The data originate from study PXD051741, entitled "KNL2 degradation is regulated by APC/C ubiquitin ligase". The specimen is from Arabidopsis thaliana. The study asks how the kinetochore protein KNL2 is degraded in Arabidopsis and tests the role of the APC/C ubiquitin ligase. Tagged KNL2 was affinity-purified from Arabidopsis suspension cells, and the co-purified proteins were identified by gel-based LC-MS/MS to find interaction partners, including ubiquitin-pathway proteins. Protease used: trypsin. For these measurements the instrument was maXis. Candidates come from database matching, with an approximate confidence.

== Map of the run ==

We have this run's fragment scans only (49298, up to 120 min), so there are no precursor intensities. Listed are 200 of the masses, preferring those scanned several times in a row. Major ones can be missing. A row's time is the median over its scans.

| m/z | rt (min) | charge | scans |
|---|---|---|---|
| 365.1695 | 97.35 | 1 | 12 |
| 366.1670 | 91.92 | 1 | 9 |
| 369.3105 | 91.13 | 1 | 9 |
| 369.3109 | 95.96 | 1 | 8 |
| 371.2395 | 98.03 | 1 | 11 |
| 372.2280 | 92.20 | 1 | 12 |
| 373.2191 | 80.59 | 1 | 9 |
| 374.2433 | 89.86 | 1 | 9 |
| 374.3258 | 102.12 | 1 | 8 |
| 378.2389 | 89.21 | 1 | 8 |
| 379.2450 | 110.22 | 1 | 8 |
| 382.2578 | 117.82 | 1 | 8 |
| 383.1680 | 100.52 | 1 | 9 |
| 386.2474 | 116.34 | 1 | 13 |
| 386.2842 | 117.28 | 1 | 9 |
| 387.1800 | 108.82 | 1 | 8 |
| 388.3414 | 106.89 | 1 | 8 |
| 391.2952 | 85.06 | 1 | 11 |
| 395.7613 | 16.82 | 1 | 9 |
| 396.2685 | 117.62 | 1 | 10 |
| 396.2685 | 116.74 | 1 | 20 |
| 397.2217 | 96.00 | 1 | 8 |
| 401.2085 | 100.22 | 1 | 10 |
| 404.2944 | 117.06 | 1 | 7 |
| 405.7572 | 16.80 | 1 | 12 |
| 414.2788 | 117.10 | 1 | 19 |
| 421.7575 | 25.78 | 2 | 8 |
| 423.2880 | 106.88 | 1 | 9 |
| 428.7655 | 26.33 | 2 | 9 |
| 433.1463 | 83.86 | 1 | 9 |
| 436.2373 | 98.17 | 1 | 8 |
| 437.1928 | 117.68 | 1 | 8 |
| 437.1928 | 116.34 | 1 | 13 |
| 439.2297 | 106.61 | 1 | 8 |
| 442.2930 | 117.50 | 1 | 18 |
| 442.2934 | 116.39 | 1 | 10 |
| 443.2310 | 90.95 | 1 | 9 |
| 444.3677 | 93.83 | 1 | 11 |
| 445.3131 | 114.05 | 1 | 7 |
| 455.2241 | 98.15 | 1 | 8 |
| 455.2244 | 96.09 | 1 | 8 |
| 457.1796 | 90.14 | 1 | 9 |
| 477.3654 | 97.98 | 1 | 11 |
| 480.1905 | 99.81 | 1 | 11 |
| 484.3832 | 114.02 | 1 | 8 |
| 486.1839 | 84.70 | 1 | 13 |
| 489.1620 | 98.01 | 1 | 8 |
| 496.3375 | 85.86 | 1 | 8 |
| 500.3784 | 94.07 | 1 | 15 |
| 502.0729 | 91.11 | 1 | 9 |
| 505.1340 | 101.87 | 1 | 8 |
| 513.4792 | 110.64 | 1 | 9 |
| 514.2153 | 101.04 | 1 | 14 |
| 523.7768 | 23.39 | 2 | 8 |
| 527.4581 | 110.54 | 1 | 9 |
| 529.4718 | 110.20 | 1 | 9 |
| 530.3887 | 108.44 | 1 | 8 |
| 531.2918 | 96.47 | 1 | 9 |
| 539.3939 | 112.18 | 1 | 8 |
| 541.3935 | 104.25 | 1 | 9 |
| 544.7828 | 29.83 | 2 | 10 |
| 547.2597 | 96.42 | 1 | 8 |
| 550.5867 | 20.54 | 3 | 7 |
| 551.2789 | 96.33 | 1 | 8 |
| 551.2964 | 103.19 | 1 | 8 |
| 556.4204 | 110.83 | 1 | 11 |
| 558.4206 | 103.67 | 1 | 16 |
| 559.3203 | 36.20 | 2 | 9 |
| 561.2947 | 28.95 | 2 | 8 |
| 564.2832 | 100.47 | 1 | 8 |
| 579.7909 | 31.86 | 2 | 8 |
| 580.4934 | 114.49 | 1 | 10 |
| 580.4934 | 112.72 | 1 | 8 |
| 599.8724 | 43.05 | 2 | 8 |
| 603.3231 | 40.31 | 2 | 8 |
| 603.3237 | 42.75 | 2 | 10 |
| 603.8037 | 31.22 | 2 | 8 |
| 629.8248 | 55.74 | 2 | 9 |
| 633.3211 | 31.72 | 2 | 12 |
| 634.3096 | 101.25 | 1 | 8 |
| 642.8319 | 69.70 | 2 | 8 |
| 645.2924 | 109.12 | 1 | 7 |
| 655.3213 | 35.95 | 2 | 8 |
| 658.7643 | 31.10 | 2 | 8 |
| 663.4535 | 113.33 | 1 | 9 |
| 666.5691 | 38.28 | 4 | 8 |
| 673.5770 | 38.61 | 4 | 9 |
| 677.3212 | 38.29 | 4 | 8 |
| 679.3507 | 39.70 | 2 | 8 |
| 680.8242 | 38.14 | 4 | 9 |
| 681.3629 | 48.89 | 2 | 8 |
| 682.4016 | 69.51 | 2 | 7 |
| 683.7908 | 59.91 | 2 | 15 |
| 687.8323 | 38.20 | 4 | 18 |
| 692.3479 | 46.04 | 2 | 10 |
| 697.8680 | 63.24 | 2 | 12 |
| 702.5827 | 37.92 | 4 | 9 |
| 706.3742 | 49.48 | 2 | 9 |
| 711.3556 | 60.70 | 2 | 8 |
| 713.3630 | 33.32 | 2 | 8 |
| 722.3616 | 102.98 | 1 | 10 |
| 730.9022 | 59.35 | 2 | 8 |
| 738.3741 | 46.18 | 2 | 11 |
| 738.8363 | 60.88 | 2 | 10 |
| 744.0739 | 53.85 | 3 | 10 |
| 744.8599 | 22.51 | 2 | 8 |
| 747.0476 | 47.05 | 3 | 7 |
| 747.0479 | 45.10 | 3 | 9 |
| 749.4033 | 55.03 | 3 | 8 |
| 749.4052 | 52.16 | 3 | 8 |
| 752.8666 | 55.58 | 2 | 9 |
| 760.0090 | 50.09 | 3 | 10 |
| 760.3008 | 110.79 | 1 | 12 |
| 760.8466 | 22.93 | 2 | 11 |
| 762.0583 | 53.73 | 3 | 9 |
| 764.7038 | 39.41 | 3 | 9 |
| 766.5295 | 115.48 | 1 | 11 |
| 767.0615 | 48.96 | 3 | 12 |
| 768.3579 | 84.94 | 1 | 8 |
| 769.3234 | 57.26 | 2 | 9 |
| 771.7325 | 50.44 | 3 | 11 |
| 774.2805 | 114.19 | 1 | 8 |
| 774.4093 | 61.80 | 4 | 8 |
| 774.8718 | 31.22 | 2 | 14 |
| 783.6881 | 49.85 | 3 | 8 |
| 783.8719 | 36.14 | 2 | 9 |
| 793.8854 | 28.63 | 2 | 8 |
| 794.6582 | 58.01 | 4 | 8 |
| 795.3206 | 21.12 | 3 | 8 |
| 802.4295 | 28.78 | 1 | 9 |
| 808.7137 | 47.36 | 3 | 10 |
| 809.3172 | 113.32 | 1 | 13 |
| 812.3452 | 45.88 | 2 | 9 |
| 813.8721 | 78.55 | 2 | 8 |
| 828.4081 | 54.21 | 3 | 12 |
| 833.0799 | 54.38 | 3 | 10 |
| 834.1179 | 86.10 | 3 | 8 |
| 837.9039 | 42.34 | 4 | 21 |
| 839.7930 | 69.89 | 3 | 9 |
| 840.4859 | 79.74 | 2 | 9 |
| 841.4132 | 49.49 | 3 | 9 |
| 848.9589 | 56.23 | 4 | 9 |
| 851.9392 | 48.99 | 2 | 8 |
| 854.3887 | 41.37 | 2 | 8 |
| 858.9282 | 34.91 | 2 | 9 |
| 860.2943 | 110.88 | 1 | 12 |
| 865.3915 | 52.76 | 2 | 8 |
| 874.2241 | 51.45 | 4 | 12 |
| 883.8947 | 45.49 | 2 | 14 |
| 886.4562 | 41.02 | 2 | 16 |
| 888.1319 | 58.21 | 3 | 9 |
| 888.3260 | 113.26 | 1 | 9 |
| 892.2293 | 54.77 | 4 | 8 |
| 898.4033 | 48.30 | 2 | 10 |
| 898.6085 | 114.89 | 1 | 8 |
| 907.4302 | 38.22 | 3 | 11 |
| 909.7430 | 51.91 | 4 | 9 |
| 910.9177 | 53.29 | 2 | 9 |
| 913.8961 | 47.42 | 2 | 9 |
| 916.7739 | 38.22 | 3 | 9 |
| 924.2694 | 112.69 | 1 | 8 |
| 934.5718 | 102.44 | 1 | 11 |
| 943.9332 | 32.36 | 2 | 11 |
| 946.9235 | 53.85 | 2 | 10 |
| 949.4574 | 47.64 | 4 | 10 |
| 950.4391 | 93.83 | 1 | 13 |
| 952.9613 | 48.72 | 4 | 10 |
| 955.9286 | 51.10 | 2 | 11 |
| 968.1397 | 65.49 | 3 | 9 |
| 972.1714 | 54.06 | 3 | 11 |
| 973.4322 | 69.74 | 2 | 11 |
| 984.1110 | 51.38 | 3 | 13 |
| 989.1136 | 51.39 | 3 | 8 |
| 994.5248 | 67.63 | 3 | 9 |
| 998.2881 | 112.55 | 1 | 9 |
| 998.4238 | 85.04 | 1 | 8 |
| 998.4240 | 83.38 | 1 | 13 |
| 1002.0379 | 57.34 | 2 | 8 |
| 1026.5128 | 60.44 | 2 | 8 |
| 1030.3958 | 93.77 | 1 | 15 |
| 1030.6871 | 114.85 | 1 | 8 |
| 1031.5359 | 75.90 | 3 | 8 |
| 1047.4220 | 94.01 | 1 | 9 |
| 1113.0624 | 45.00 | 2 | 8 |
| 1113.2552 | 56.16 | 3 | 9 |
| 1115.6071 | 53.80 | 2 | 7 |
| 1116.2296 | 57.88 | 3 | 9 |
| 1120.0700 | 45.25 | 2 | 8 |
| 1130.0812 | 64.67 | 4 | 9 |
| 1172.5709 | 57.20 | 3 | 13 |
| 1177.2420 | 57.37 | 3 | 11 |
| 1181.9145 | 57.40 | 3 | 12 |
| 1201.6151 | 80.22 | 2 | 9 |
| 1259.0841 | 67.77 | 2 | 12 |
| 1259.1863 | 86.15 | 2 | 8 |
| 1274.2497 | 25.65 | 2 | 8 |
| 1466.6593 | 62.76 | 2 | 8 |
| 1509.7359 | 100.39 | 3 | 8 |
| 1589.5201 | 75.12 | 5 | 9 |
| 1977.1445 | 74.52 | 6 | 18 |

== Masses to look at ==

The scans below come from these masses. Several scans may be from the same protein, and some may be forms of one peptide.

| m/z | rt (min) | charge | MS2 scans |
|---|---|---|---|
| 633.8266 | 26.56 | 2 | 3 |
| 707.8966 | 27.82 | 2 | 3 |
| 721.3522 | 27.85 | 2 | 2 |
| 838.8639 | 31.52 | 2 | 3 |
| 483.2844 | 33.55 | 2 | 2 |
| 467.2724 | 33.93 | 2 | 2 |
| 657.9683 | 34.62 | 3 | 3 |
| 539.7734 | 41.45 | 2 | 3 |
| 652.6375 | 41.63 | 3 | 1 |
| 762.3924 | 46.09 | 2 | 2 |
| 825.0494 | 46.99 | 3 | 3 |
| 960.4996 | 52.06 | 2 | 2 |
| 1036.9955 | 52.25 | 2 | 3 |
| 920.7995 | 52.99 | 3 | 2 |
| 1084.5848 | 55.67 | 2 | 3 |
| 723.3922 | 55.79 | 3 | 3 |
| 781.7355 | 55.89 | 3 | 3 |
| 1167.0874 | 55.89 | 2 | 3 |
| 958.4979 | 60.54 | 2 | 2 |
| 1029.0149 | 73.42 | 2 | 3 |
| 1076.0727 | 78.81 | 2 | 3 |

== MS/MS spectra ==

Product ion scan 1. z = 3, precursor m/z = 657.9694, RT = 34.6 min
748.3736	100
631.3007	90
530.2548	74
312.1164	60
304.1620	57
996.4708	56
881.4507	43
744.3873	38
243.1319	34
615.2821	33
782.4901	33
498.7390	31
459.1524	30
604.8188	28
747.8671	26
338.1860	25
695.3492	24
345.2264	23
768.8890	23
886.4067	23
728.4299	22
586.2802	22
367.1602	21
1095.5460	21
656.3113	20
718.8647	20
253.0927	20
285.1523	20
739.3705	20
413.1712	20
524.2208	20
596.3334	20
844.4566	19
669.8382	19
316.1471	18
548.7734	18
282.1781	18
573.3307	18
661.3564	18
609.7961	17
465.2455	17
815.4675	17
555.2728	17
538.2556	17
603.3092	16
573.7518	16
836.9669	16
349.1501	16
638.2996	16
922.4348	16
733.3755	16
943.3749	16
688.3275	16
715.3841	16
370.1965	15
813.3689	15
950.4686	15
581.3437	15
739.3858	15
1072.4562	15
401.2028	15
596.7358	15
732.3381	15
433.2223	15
Fragment matches: 748.3736 is y13++, 631.3007 is y5, 530.2548 is y4, 312.1164 is b3-H2O, 304.1620 is y2, 996.4708 is y8, 881.4507 is y7, 744.3873 is y6, 243.1319 is internal EL, 498.7390 is y8++, 459.1524 is b4-H2O, 604.8188 is y10++, 886.4067 is y15++, 1095.5460 is y9, 253.0927 is internal DH, 739.3705 is y13-H2O++, 465.2455 is internal LVDH, 813.3689 is y14-NH3++, 401.2028 is internal GTEL
Candidate: EAEM(ox)GTELVDHLTPEER
Assignment confidence: 99%

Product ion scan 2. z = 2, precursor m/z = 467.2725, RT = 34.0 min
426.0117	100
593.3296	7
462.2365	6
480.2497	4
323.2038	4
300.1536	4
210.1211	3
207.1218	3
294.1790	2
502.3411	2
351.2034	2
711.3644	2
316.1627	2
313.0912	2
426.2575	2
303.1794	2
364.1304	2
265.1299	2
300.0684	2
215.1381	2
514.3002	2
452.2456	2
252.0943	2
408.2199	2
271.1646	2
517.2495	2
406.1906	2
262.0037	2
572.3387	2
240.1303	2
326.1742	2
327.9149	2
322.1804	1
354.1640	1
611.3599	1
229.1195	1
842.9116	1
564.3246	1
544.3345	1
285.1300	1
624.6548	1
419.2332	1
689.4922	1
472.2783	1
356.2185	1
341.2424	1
Fragment matches: 593.3296 is y5, 462.2365 is y4-H2O, 480.2497 is y4, 323.2038 is b3-H2O, 210.1211 is b2-H2O, 294.1790 is y2, 351.2034 is y3
Candidate: QVIIEGFK
Assignment confidence: 90%

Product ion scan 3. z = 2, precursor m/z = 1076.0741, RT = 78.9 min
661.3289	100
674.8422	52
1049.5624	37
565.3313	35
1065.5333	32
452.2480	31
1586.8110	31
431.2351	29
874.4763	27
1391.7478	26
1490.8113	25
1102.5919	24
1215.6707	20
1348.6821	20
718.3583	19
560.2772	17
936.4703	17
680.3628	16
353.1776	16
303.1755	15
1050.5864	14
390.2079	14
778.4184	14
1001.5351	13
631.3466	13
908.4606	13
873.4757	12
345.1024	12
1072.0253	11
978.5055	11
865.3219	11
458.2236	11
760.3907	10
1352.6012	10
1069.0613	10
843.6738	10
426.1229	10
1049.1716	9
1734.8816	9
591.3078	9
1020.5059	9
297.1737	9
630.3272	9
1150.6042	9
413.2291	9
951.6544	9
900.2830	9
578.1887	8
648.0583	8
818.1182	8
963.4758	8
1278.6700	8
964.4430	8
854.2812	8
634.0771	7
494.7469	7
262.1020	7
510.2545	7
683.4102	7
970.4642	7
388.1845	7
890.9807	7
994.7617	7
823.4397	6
Fragment matches: 661.3289 is y5, 1049.5624 is b9, 565.3313 is b5, 452.2480 is b4, 1586.8110 is y13, 431.2351 is y3, 1391.7478 is b12, 1490.8113 is b13, 1102.5919 is y9, 1215.6707 is y10, 560.2772 is y4, 936.4703 is b8, 680.3628 is b6, 353.1776 is b3, 303.1755 is y2, 1001.5351 is y8, 873.4757 is y7, 458.2236 is internal VTEQ, 760.3907 is y6, 1150.6042 is b10, 1278.6700 is b11, 890.9807 is y15-H2O++
Candidate: (pyro)-QLQVIDQQITQLVTEQQR
Assignment confidence: 99%

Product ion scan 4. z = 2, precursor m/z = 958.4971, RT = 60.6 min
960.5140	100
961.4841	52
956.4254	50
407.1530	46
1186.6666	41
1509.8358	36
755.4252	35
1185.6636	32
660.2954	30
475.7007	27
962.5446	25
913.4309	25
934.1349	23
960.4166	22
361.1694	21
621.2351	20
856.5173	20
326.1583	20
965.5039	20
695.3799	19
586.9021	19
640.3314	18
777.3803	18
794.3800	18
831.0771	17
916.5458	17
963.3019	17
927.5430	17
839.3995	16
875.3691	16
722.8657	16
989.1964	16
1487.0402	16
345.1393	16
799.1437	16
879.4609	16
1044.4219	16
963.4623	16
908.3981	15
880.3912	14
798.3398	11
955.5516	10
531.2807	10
Fragment matches: 407.1530 is b3, 1186.6666 is y10 isotope, 1509.8358 is y14, 755.4252 is y14++, 1185.6636 is y10, 660.2954 is b6, 531.2807 is y4
Candidate: NYEPVGAPMLSLIQVER
Assignment confidence: 90%

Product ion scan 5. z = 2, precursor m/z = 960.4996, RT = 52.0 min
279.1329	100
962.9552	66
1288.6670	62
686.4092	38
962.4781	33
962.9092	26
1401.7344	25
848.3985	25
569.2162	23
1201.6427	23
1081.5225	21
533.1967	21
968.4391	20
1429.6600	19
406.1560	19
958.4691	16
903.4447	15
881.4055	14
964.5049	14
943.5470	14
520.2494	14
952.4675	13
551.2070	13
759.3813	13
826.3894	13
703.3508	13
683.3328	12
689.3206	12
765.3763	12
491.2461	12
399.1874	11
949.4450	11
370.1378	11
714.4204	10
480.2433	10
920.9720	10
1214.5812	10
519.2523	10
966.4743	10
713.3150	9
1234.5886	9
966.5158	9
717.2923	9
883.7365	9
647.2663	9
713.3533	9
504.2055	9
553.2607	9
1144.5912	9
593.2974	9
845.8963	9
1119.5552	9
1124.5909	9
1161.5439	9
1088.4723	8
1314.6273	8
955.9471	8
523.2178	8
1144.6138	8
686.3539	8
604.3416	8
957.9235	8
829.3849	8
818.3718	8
Fragment matches: 1288.6670 is y13, 686.4092 is y6, 1401.7344 is y14, 1201.6427 is y12, 406.1560 is b3, 943.5470 is y9, 491.2461 is a4, 519.2523 is b4, 1234.5886 is b12, 1314.6273 is b13-NH3, 1144.6138 is y11
Candidate: FEEIISGSNSGLPTIEVK
Assignment confidence: 90%

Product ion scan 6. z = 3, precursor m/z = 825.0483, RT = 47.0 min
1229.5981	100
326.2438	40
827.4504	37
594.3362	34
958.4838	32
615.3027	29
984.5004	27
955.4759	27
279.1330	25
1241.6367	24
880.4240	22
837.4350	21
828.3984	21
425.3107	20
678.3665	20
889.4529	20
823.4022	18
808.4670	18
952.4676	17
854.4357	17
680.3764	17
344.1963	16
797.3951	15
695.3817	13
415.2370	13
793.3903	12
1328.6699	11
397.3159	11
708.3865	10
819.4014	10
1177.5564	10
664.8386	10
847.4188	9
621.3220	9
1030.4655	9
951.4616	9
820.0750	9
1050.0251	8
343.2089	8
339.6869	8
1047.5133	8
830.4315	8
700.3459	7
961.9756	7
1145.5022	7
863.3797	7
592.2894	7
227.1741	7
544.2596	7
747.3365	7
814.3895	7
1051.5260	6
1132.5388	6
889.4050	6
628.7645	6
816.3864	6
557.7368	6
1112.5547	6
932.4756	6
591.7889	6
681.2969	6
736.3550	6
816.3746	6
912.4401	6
Fragment matches: 984.5004 is y8, 837.4350 is y7, 708.3865 is y6, 1145.5022 is b10, 863.3797 is b7, 592.2894 is y10-NH3++ isotope, 628.7645 is b11-H2O++, 1112.5547 is y9, 591.7889 is y10-NH3++, 681.2969 is b12++
Candidate: FDEEKVDPANESQFEFDVVTK
Assignment confidence: 90%

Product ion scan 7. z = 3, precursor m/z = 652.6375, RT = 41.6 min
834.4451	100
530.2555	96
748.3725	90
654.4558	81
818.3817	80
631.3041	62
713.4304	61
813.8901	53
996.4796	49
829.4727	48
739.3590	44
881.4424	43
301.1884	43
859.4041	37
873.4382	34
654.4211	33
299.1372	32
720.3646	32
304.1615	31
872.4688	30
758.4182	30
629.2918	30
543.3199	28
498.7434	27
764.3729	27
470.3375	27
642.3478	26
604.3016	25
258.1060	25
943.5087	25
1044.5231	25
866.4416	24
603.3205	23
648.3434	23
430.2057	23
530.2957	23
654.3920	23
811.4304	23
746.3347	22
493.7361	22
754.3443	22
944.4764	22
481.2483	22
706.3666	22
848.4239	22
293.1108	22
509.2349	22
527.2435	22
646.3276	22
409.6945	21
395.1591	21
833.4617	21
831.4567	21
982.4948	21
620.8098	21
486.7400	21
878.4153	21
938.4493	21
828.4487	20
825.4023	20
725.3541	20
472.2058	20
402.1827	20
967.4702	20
Relative to scan 1, this peptide measures about 16.00 Da lighter. Recurring here: scan 1's y2, y4, y5, y7, y8, y8++ and y13++. Moved by the same mass, divided by the ion's charge: that scan's y15++ to 878.4153.
Fragment matches: 530.2555 is y4, 748.3725 is y13++, 631.3041 is y5, 813.8901 is y14++, 996.4796 is y8, 739.3590 is y13-H2O++, 881.4424 is y7, 304.1615 is y2, 498.7434 is y8++, 878.4153 is y15++
Candidate: EAEMGTELVDHLTPEER
Assignment confidence: 99%

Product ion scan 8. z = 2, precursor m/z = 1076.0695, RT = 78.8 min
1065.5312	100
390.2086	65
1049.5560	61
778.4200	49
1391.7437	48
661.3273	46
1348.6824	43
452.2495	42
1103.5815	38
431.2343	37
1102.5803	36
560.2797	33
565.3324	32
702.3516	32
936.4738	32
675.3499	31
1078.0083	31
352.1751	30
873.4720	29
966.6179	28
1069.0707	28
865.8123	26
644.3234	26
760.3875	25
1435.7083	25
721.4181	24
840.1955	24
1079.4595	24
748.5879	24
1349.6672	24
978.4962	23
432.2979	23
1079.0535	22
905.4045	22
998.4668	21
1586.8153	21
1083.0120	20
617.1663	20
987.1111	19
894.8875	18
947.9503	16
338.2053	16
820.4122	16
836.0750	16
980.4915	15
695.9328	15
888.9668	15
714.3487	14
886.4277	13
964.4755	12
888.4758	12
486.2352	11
The same precursor as scan 3 and at about the same time. Shared peaks include scan 3's b12, y3, y4, y5, y6, y7, y9 and y13.
Fragment matches: 1049.5560 is b9, 1391.7437 is b12, 661.3273 is y5, 452.2495 is b4, 1103.5815 is y9 isotope, 431.2343 is y3, 1102.5803 is y9, 560.2797 is y4, 565.3324 is b5, 936.4738 is b8, 873.4720 is y7, 760.3875 is y6, 1586.8153 is y13
Candidate: (pyro)-QLQVIDQQITQLVTEQQR
Assignment confidence: 99%

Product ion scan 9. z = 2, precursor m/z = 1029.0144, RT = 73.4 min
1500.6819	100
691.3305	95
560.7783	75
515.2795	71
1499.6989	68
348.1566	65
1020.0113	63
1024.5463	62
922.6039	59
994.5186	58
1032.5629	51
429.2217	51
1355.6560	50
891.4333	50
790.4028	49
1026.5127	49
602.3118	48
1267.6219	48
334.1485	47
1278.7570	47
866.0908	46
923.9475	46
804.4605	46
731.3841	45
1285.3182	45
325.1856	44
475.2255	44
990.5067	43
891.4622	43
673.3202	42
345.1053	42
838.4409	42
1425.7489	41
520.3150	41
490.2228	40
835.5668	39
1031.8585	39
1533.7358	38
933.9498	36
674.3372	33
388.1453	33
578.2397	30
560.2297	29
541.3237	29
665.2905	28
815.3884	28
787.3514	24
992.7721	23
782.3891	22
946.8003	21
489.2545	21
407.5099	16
Fragment matches: 691.3305 is b6, 1020.0113 is p-H2O++, 1024.5463 is y9, 790.4028 is b7, 1267.6219 is y11, 804.4605 is y7, 731.3841 is y13-H2O++, 673.3202 is b6-H2O, 520.3150 is y4, 578.2397 is b5, 560.2297 is b5-H2O
Candidate: DVFSELVQDGYGNLIIM(ox)K
Assignment confidence: 90%

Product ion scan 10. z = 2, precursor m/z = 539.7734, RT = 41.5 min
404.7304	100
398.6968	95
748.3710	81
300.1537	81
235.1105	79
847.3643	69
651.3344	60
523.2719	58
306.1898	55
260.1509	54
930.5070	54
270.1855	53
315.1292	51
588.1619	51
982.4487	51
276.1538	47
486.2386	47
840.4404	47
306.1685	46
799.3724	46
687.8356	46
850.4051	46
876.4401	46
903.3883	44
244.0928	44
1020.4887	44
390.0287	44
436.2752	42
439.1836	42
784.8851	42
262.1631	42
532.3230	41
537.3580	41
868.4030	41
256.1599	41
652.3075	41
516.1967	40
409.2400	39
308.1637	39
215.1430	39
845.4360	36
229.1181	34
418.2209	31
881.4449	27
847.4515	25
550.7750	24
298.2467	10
Fragment matches: 651.3344 is y5, 315.1292 is b3, 276.1538 is y2, 244.0928 is b2
Candidate: DQALDFIEK
Assignment confidence: 90%

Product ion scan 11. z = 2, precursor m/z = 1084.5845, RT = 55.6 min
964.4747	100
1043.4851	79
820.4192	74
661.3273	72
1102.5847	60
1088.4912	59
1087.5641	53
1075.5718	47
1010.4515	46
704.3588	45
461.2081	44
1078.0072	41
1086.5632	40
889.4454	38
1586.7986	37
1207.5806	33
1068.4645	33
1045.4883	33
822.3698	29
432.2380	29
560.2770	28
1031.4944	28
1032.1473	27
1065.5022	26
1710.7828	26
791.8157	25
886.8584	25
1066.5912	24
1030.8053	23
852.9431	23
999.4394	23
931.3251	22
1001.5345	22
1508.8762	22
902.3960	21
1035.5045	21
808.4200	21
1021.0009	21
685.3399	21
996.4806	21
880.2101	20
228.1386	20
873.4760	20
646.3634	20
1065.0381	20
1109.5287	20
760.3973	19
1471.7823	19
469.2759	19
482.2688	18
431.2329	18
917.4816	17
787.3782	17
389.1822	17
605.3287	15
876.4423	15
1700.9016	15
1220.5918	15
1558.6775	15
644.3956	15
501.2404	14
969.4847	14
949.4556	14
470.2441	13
Relative to scan 3, the neutral mass is about 17.02 Da heavier. Shared peaks include that scan's y3, y4, y5, y6, y7, y8, y9 and y13. Shifted by that mass: scan 3's b4 to 469.2759, b9 to 1066.5912.
Fragment matches: 661.3273 is y5, 1102.5847 is y9, 1075.5718 is p-H2O++, 1586.7986 is y13, 560.2770 is y4, 1066.5912 is b9, 1001.5345 is y8, 808.4200 is b7-NH3, 873.4760 is y7, 760.3973 is y6, 1471.7823 is y12, 469.2759 is b4, 431.2329 is y3
Candidate: QLQVIDQQITQLVTEQQR
Assignment confidence: 99%

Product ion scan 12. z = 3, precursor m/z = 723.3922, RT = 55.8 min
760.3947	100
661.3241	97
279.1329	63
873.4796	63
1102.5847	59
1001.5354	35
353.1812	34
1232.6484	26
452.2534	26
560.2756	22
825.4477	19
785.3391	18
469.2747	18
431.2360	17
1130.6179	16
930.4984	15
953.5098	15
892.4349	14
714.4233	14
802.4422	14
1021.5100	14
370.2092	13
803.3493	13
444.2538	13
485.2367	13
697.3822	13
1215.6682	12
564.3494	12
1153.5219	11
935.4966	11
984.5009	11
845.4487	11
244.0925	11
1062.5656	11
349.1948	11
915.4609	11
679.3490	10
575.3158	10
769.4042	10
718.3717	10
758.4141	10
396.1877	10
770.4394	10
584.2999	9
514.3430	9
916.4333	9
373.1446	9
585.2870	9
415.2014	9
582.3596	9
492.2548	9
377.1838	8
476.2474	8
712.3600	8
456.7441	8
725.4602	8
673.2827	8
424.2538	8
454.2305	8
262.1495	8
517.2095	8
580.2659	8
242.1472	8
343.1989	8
The same neutral mass as scan 11, at another charge and at about the same time. Shared peaks include scan 11's b4, y3, y4, y5, y6, y7, y8 and y9.
Fragment matches: 760.3947 is y6, 661.3241 is y5, 873.4796 is y7, 1102.5847 is y9, 1001.5354 is y8, 353.1812 is b3-NH3, 452.2534 is b4-NH3, 560.2756 is y4, 825.4477 is b7, 469.2747 is b4, 431.2360 is y3, 953.5098 is b8, 370.2092 is b3, 485.2367 is internal IDQQ, 697.3822 is b6, 1215.6682 is y10, 564.3494 is b5-H2O, 935.4966 is b8-H2O, 984.5009 is y8-NH3, 244.0925 is internal DQ, 582.3596 is b5, 242.1472 is b2, 343.1989 is internal QIT
Candidate: QLQVIDQQITQLVTEQQR
Assignment confidence: 99%

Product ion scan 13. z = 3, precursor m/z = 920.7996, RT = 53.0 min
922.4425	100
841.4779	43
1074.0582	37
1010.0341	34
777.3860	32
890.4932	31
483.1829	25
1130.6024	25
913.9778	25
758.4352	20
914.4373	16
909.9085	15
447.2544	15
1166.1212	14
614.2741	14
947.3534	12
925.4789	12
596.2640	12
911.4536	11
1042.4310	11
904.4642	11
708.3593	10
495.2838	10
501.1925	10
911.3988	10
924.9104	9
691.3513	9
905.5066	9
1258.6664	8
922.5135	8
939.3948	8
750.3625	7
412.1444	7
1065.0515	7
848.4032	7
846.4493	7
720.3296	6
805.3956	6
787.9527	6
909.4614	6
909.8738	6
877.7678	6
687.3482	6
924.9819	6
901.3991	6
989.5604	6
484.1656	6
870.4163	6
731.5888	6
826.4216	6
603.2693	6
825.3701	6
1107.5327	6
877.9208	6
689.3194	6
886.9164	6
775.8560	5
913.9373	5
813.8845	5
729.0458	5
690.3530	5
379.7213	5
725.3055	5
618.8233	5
Fragment matches: 1074.0582 is y19++, 1010.0341 is y18++, 890.4932 is y7, 483.1829 is b5-H2O, 1130.6024 is y20++, 1166.1212 is y21++, 614.2741 is b6, 596.2640 is b6-H2O, 495.2838 is y8++, 501.1925 is b5, 1258.6664 is y23++, 412.1444 is b4-H2O, 1065.0515 is y19-H2O++, 989.5604 is y8, 484.1656 is b5-NH3, 725.3055 is b7-NH3
Candidate: EDANALQSELVTGNETVVPFEEIKK
Assignment confidence: 90%

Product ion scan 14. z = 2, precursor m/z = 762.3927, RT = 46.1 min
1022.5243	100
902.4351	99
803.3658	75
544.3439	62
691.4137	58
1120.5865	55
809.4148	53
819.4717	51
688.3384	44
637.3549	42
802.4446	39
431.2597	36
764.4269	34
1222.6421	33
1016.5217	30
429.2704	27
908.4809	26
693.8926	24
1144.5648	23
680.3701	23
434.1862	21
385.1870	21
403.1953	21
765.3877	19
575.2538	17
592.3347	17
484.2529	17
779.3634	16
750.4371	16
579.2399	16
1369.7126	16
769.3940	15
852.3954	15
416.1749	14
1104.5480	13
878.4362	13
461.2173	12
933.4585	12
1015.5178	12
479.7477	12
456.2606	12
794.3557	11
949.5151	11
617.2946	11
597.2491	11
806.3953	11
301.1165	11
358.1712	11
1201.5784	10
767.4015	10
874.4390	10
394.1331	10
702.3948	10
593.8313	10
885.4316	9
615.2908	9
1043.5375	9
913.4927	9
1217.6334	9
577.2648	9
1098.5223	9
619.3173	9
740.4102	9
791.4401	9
Fragment matches: 1022.5243 is y8, 809.4148 is y6, 1222.6421 is y10, 908.4809 is y7, 680.3701 is y5, 385.1870 is b4-H2O, 403.1953 is b4, 484.2529 is b5-H2O, 1369.7126 is y11
Candidate: GPFTVNVEQTIYR
Assignment confidence: 99%

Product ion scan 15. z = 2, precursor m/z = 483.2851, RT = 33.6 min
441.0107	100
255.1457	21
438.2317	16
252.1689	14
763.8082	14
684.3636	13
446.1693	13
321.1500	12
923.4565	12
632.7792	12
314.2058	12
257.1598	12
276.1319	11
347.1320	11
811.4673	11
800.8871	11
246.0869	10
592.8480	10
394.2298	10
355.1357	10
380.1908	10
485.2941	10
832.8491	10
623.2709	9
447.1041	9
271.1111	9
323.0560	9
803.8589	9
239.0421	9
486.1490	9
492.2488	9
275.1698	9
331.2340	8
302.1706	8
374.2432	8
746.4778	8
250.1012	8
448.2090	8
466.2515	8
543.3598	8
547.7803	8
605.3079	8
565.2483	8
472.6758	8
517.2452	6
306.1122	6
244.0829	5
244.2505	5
Fragment matches: 438.2317 is y3, 257.1598 is y2-H2O, 275.1698 is y2, 302.1706 is b3
Candidate: TLSILYQK
Assignment confidence: 90%

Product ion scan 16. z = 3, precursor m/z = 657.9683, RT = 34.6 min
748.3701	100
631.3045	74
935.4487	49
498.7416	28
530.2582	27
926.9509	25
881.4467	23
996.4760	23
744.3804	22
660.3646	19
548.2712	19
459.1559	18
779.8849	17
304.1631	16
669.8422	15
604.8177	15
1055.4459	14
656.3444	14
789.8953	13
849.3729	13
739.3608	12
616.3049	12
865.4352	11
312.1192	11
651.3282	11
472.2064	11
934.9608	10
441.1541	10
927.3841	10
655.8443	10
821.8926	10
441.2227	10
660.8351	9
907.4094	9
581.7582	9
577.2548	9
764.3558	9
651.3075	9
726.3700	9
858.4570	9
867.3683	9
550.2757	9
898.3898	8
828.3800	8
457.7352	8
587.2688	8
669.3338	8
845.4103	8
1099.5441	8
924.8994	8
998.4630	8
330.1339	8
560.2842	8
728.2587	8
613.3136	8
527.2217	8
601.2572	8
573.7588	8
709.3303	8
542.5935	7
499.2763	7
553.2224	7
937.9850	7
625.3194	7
Same precursor as scan 1 and at about the same time. Shared peaks include that scan's y4, y5, y6, y7, y8, y8++, y10++ and y13++.
Fragment matches: 748.3701 is y13++, 631.3045 is y5, 498.7416 is y8++, 530.2582 is y4, 881.4467 is y7, 996.4760 is y8, 744.3804 is y6, 548.2712 is y9++, 459.1559 is b4-H2O, 304.1631 is y2, 604.8177 is y10++, 789.8953 is y14-CH4SO++, 739.3608 is y13-H2O++, 312.1192 is b3-H2O, 821.8926 is y14++, 441.2227 is y7++, 660.8351 is y11-NH3++, 726.3700 is y6-H2O, 669.3338 is y11++, 330.1339 is b3
Candidate: EAEM(ox)GTELVDHLTPEER
Assignment confidence: 99%

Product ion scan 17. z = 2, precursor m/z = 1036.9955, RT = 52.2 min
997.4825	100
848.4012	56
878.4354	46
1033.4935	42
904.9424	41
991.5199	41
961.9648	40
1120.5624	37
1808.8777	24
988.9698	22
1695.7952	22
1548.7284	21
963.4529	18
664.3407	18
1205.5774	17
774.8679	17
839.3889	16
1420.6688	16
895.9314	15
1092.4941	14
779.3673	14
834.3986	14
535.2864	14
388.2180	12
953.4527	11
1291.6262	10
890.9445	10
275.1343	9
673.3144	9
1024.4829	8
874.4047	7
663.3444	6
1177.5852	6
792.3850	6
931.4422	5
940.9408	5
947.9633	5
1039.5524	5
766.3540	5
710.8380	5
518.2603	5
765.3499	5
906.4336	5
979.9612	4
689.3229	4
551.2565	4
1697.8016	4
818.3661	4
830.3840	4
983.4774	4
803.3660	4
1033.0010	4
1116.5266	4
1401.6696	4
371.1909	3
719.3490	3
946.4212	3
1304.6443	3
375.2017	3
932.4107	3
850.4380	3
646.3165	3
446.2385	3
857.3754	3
Fragment matches: 673.3144 is y6
Candidate: SEEAVEIVTEELAPEEGNK
Assignment confidence: 60%
Other contenders: QPEAANVEGGSTSQEERKR, probability 10%

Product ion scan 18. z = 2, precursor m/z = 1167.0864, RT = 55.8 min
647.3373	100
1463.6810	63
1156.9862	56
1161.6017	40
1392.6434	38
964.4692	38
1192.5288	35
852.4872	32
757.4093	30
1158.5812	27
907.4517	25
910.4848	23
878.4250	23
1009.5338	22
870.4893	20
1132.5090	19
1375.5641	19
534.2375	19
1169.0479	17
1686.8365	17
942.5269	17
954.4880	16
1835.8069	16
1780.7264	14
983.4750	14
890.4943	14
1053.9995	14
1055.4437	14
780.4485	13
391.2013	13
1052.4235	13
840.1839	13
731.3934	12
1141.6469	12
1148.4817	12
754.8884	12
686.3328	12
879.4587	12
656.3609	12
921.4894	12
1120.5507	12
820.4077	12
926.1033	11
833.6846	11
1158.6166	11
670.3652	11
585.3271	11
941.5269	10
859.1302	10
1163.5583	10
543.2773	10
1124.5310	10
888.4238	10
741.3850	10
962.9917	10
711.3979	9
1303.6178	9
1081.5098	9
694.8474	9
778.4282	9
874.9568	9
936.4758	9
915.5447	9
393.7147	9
Fragment matches: 647.3373 is y7, 1463.6810 is y15, 1392.6434 is y14, 1192.5288 is y12, 852.4872 is b8-H2O, 757.4093 is b7, 1158.5812 is p-NH3++, 870.4893 is b8, 1686.8365 is b16, 1141.6469 is b11, 656.3609 is b6, 585.3271 is b5, 941.5269 is b9
Candidate: ITELQATIASIDDDSLPSSAGTK
Assignment confidence: 90%

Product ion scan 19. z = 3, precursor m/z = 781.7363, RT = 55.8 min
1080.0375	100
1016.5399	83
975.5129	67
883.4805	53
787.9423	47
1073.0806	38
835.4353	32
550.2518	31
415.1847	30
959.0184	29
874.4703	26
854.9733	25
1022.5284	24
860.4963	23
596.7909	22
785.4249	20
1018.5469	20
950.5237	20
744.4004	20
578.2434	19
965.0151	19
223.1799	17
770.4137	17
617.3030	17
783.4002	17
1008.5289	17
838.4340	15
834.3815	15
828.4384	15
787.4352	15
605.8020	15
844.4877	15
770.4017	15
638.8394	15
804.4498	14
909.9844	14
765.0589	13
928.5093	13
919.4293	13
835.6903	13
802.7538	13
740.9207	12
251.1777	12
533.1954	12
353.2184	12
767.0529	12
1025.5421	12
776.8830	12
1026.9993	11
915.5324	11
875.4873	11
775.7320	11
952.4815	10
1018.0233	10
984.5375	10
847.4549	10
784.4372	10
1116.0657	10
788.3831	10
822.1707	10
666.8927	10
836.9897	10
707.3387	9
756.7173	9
Fragment matches: 1080.0375 is y18++, 883.4805 is y15++, 550.2518 is a5, 415.1847 is b4, 874.4703 is y15-H2O++, 854.9733 is y14++, 1022.5284 is y17++, 578.2434 is b5, 965.0151 is y16++, 804.4498 is y13++, 1026.9993 is b18-NH3++, 775.7320 is p-H2O+++, 666.8927 is y11++
Candidate: LADDYGTQFITTTFRPELVR
Assignment confidence: 90%

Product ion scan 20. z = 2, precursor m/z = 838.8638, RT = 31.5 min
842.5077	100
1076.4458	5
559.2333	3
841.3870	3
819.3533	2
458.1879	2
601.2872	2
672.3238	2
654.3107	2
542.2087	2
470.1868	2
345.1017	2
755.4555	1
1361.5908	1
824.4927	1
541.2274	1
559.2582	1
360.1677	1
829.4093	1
Fragment matches: 1076.4458 is y9, 601.2872 is b6, 470.1868 is b5-H2O, 1361.5908 is y12
Candidate: LDSGDIGDEDEINER
Assignment confidence: 60%

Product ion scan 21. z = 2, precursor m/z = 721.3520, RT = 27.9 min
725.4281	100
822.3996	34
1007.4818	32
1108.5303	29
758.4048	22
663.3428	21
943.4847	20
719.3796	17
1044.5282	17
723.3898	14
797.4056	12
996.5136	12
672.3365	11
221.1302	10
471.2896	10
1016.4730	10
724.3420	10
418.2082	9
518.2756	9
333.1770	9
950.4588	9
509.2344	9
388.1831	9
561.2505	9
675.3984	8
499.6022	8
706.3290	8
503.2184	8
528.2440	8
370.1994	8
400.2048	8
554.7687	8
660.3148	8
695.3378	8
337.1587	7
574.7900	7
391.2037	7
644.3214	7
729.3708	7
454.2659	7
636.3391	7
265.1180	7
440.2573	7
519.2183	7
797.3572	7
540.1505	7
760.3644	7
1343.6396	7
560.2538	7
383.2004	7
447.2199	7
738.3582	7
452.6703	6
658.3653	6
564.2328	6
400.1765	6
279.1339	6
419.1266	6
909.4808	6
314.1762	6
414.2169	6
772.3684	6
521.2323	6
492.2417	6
Fragment matches: 822.3996 is y7, 1007.4818 is y9, 1108.5303 is y10, 758.4048 is y7-CH4SO, 943.4847 is y9-CH4SO, 1044.5282 is y10-CH4SO, 471.2896 is y4-CH4SO, 950.4588 is y8, 554.7687 is y10++, 636.3391 is y5, 492.2417 is b5
Candidate: VSFTGQGETQLM(ox)K
Assignment confidence: 99%

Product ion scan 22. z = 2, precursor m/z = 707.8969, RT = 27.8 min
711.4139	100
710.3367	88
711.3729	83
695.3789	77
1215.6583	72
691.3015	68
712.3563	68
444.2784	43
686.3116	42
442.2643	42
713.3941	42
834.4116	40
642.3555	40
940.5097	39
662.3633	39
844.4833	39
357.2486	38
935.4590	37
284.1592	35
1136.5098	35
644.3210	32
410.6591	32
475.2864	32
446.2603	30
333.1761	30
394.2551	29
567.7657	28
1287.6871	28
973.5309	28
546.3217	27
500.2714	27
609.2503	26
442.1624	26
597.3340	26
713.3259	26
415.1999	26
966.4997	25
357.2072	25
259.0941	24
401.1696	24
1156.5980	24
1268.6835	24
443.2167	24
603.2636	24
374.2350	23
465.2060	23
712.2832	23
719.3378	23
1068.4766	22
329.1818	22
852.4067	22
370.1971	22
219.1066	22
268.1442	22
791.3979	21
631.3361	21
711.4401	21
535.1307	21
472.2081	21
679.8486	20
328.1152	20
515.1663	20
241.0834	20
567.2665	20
Fragment matches: 1215.6583 is y11, 442.2643 is b4, 940.5097 is b9, 844.4833 is y8, 475.2864 is y4, 973.5309 is y9, 546.3217 is y5, 1268.6835 is b12, 374.2350 is y3, 329.1818 is b3
Candidate: KAELEANIATNLK
Assignment confidence: 99%

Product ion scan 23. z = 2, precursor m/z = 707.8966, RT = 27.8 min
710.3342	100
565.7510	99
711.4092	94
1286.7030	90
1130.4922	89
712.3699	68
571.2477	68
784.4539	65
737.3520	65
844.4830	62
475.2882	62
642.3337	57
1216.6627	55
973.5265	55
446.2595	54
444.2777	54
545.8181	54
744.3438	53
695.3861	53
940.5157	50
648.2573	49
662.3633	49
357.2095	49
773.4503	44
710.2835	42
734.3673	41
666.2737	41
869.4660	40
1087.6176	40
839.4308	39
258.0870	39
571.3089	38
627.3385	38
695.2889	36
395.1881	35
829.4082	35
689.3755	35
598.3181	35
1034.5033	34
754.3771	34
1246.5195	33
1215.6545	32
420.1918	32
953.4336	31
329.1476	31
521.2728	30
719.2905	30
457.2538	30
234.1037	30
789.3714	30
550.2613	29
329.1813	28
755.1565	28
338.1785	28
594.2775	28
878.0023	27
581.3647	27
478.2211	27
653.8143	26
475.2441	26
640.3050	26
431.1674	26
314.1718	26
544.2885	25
Same precursor as scan 22 and at about the same time. Shared peaks include that scan's b3, b9, y4, y8, y9 and y11.
Fragment matches: 1286.7030 is y12, 844.4830 is y8, 475.2882 is y4, 642.3337 is b6, 973.5265 is y9, 940.5157 is b9, 357.2095 is y3-NH3, 773.4503 is y7, 869.4660 is b8, 571.3089 is b5, 1215.6545 is y11, 521.2728 is b10++, 329.1813 is b3, 314.1718 is internal AEL
Candidate: KAELEANIATNLK
Assignment confidence: 99%

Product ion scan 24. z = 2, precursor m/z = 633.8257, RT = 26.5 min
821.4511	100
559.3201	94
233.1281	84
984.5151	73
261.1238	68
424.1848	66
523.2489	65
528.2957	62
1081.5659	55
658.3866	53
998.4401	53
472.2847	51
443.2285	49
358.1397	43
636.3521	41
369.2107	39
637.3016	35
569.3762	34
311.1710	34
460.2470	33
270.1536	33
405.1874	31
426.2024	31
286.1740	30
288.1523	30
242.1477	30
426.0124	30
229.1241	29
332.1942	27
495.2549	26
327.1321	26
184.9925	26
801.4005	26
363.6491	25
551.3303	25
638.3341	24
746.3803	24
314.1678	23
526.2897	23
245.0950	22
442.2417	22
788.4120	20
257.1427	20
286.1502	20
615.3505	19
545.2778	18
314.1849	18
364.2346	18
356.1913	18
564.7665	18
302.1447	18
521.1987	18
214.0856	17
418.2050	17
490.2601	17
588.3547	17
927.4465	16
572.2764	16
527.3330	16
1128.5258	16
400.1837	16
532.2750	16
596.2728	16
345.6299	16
Fragment matches: 821.4511 is y7, 559.3201 is y5, 984.5151 is y8, 424.1848 is internal PYY, 1081.5659 is y9, 658.3866 is y6, 443.2285 is y4-NH3, 460.2470 is y4, 426.2024 is internal YYV, 332.1942 is y3, 442.2417 is y4-H2O, 314.1849 is y3-H2O, 356.1913 is internal VQQ
Candidate: ANPYYVVQQGK
Assignment confidence: 99%

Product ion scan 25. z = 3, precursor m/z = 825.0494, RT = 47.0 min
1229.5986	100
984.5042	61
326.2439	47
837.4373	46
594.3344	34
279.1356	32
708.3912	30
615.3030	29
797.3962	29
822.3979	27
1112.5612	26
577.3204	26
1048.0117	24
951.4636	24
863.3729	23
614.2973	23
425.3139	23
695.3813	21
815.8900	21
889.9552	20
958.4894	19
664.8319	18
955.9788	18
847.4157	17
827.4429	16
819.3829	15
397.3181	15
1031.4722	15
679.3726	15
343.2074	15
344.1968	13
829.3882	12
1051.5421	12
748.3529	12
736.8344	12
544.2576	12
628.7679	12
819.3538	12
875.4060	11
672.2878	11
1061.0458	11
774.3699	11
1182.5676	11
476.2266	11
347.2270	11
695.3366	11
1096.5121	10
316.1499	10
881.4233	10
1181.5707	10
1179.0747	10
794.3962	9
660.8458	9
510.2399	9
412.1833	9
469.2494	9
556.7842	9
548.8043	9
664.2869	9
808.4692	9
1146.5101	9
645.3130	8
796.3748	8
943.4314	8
The same precursor as scan 6 and at about the same time. Recurring here: scan 6's b7, y6, y7, y8 and y9.
Fragment matches: 984.5042 is y8, 837.4373 is y7, 708.3912 is y6, 1112.5612 is y9, 863.3729 is b7, 664.8319 is y11++, 819.3829 is p-NH3+++, 1031.4722 is b9, 748.3529 is b6, 628.7679 is b11-H2O++, 672.2878 is b12-H2O++, 1182.5676 is y10-NH3, 347.2270 is y3, 1181.5707 is y10-H2O, 412.1833 is internal PANE, 556.7842 is y9++
Candidate: FDEEKVDPANESQFEFDVVTK
Assignment confidence: 90%

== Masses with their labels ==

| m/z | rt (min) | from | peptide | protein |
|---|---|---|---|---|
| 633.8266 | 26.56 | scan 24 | ANPYYVVQQGK | SMC3 |
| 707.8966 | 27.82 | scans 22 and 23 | KAELEANIATNLK | SMC3 |
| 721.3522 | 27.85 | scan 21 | VSFTGQGETQLM(ox)K | SMC3 |
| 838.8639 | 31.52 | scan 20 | LDSGDIGDEDEINER (uncertain) | PMIR1, if the peptide is right |
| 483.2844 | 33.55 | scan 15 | TLSILYQK | SMC3 |
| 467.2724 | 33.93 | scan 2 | QVIIEGFK | SMC3 |
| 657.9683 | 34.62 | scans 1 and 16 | EAEM(ox)GTELVDHLTPEER | SMC3 |
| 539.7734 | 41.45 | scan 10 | DQALDFIEK | SMC3 |
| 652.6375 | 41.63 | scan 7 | EAEMGTELVDHLTPEER | SMC3 |
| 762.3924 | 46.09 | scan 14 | GPFTVNVEQTIYR | MCM2 |
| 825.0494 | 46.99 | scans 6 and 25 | FDEEKVDPANESQFEFDVVTK | PMIR1 |
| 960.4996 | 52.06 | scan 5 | FEEIISGSNSGLPTIEVK | MCM2 |
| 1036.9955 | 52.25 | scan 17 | SEEAVEIVTEELAPEEGNK (uncertain) | PMIR1, if the peptide is right |
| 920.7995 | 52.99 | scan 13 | EDANALQSELVTGNETVVPFEEIKK | PMIR1 |
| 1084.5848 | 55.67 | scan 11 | QLQVIDQQITQLVTEQQR | SMC3 |
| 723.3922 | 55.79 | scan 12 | QLQVIDQQITQLVTEQQR | SMC3 |
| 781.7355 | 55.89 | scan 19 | LADDYGTQFITTTFRPELVR | SMC3 |
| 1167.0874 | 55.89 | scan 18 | ITELQATIASIDDDSLPSSAGTK | SMC3 |
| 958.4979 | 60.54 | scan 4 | NYEPVGAPMLSLIQVER | PMIR1 |
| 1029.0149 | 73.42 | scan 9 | DVFSELVQDGYGNLIIM(ox)K | SMC3 |
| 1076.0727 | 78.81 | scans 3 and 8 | (pyro)-QLQVIDQQITQLVTEQQR | SMC3 |

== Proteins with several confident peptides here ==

- Scans 1, 2, 3, 7, 8, 9, 10, 11, 12, 15, 16, 18, 19, 21, 22, 23 and 24: 11 peptides of Structural maintenance of chromosomes protein 3 (SMC3, Q56YN8). These scans cover residues 5-12, 133-143, 371-378, 693-710, 768-784, 815-827, 830-852, 1032-1049, 1085-1097, 1148-1167 and 1190-1198 of its 1204 residues.
- Scans 4, 6, 13 and 25: 3 peptides of Protein PLASTID MOVEMENT IMPAIRED 1-RELATED 1 (PMIR1, F4K5K6). These scans cover residues 312-332, 345-369 and 1008-1024 of its 1164 residues. Scans 17 and 20 may belong here too.
- Scans 5 and 14: 2 peptides of DNA replication licensing factor MCM2 (MCM2, Q9LPD9). These scans cover residues 385-397 and 871-888 of its 936 residues.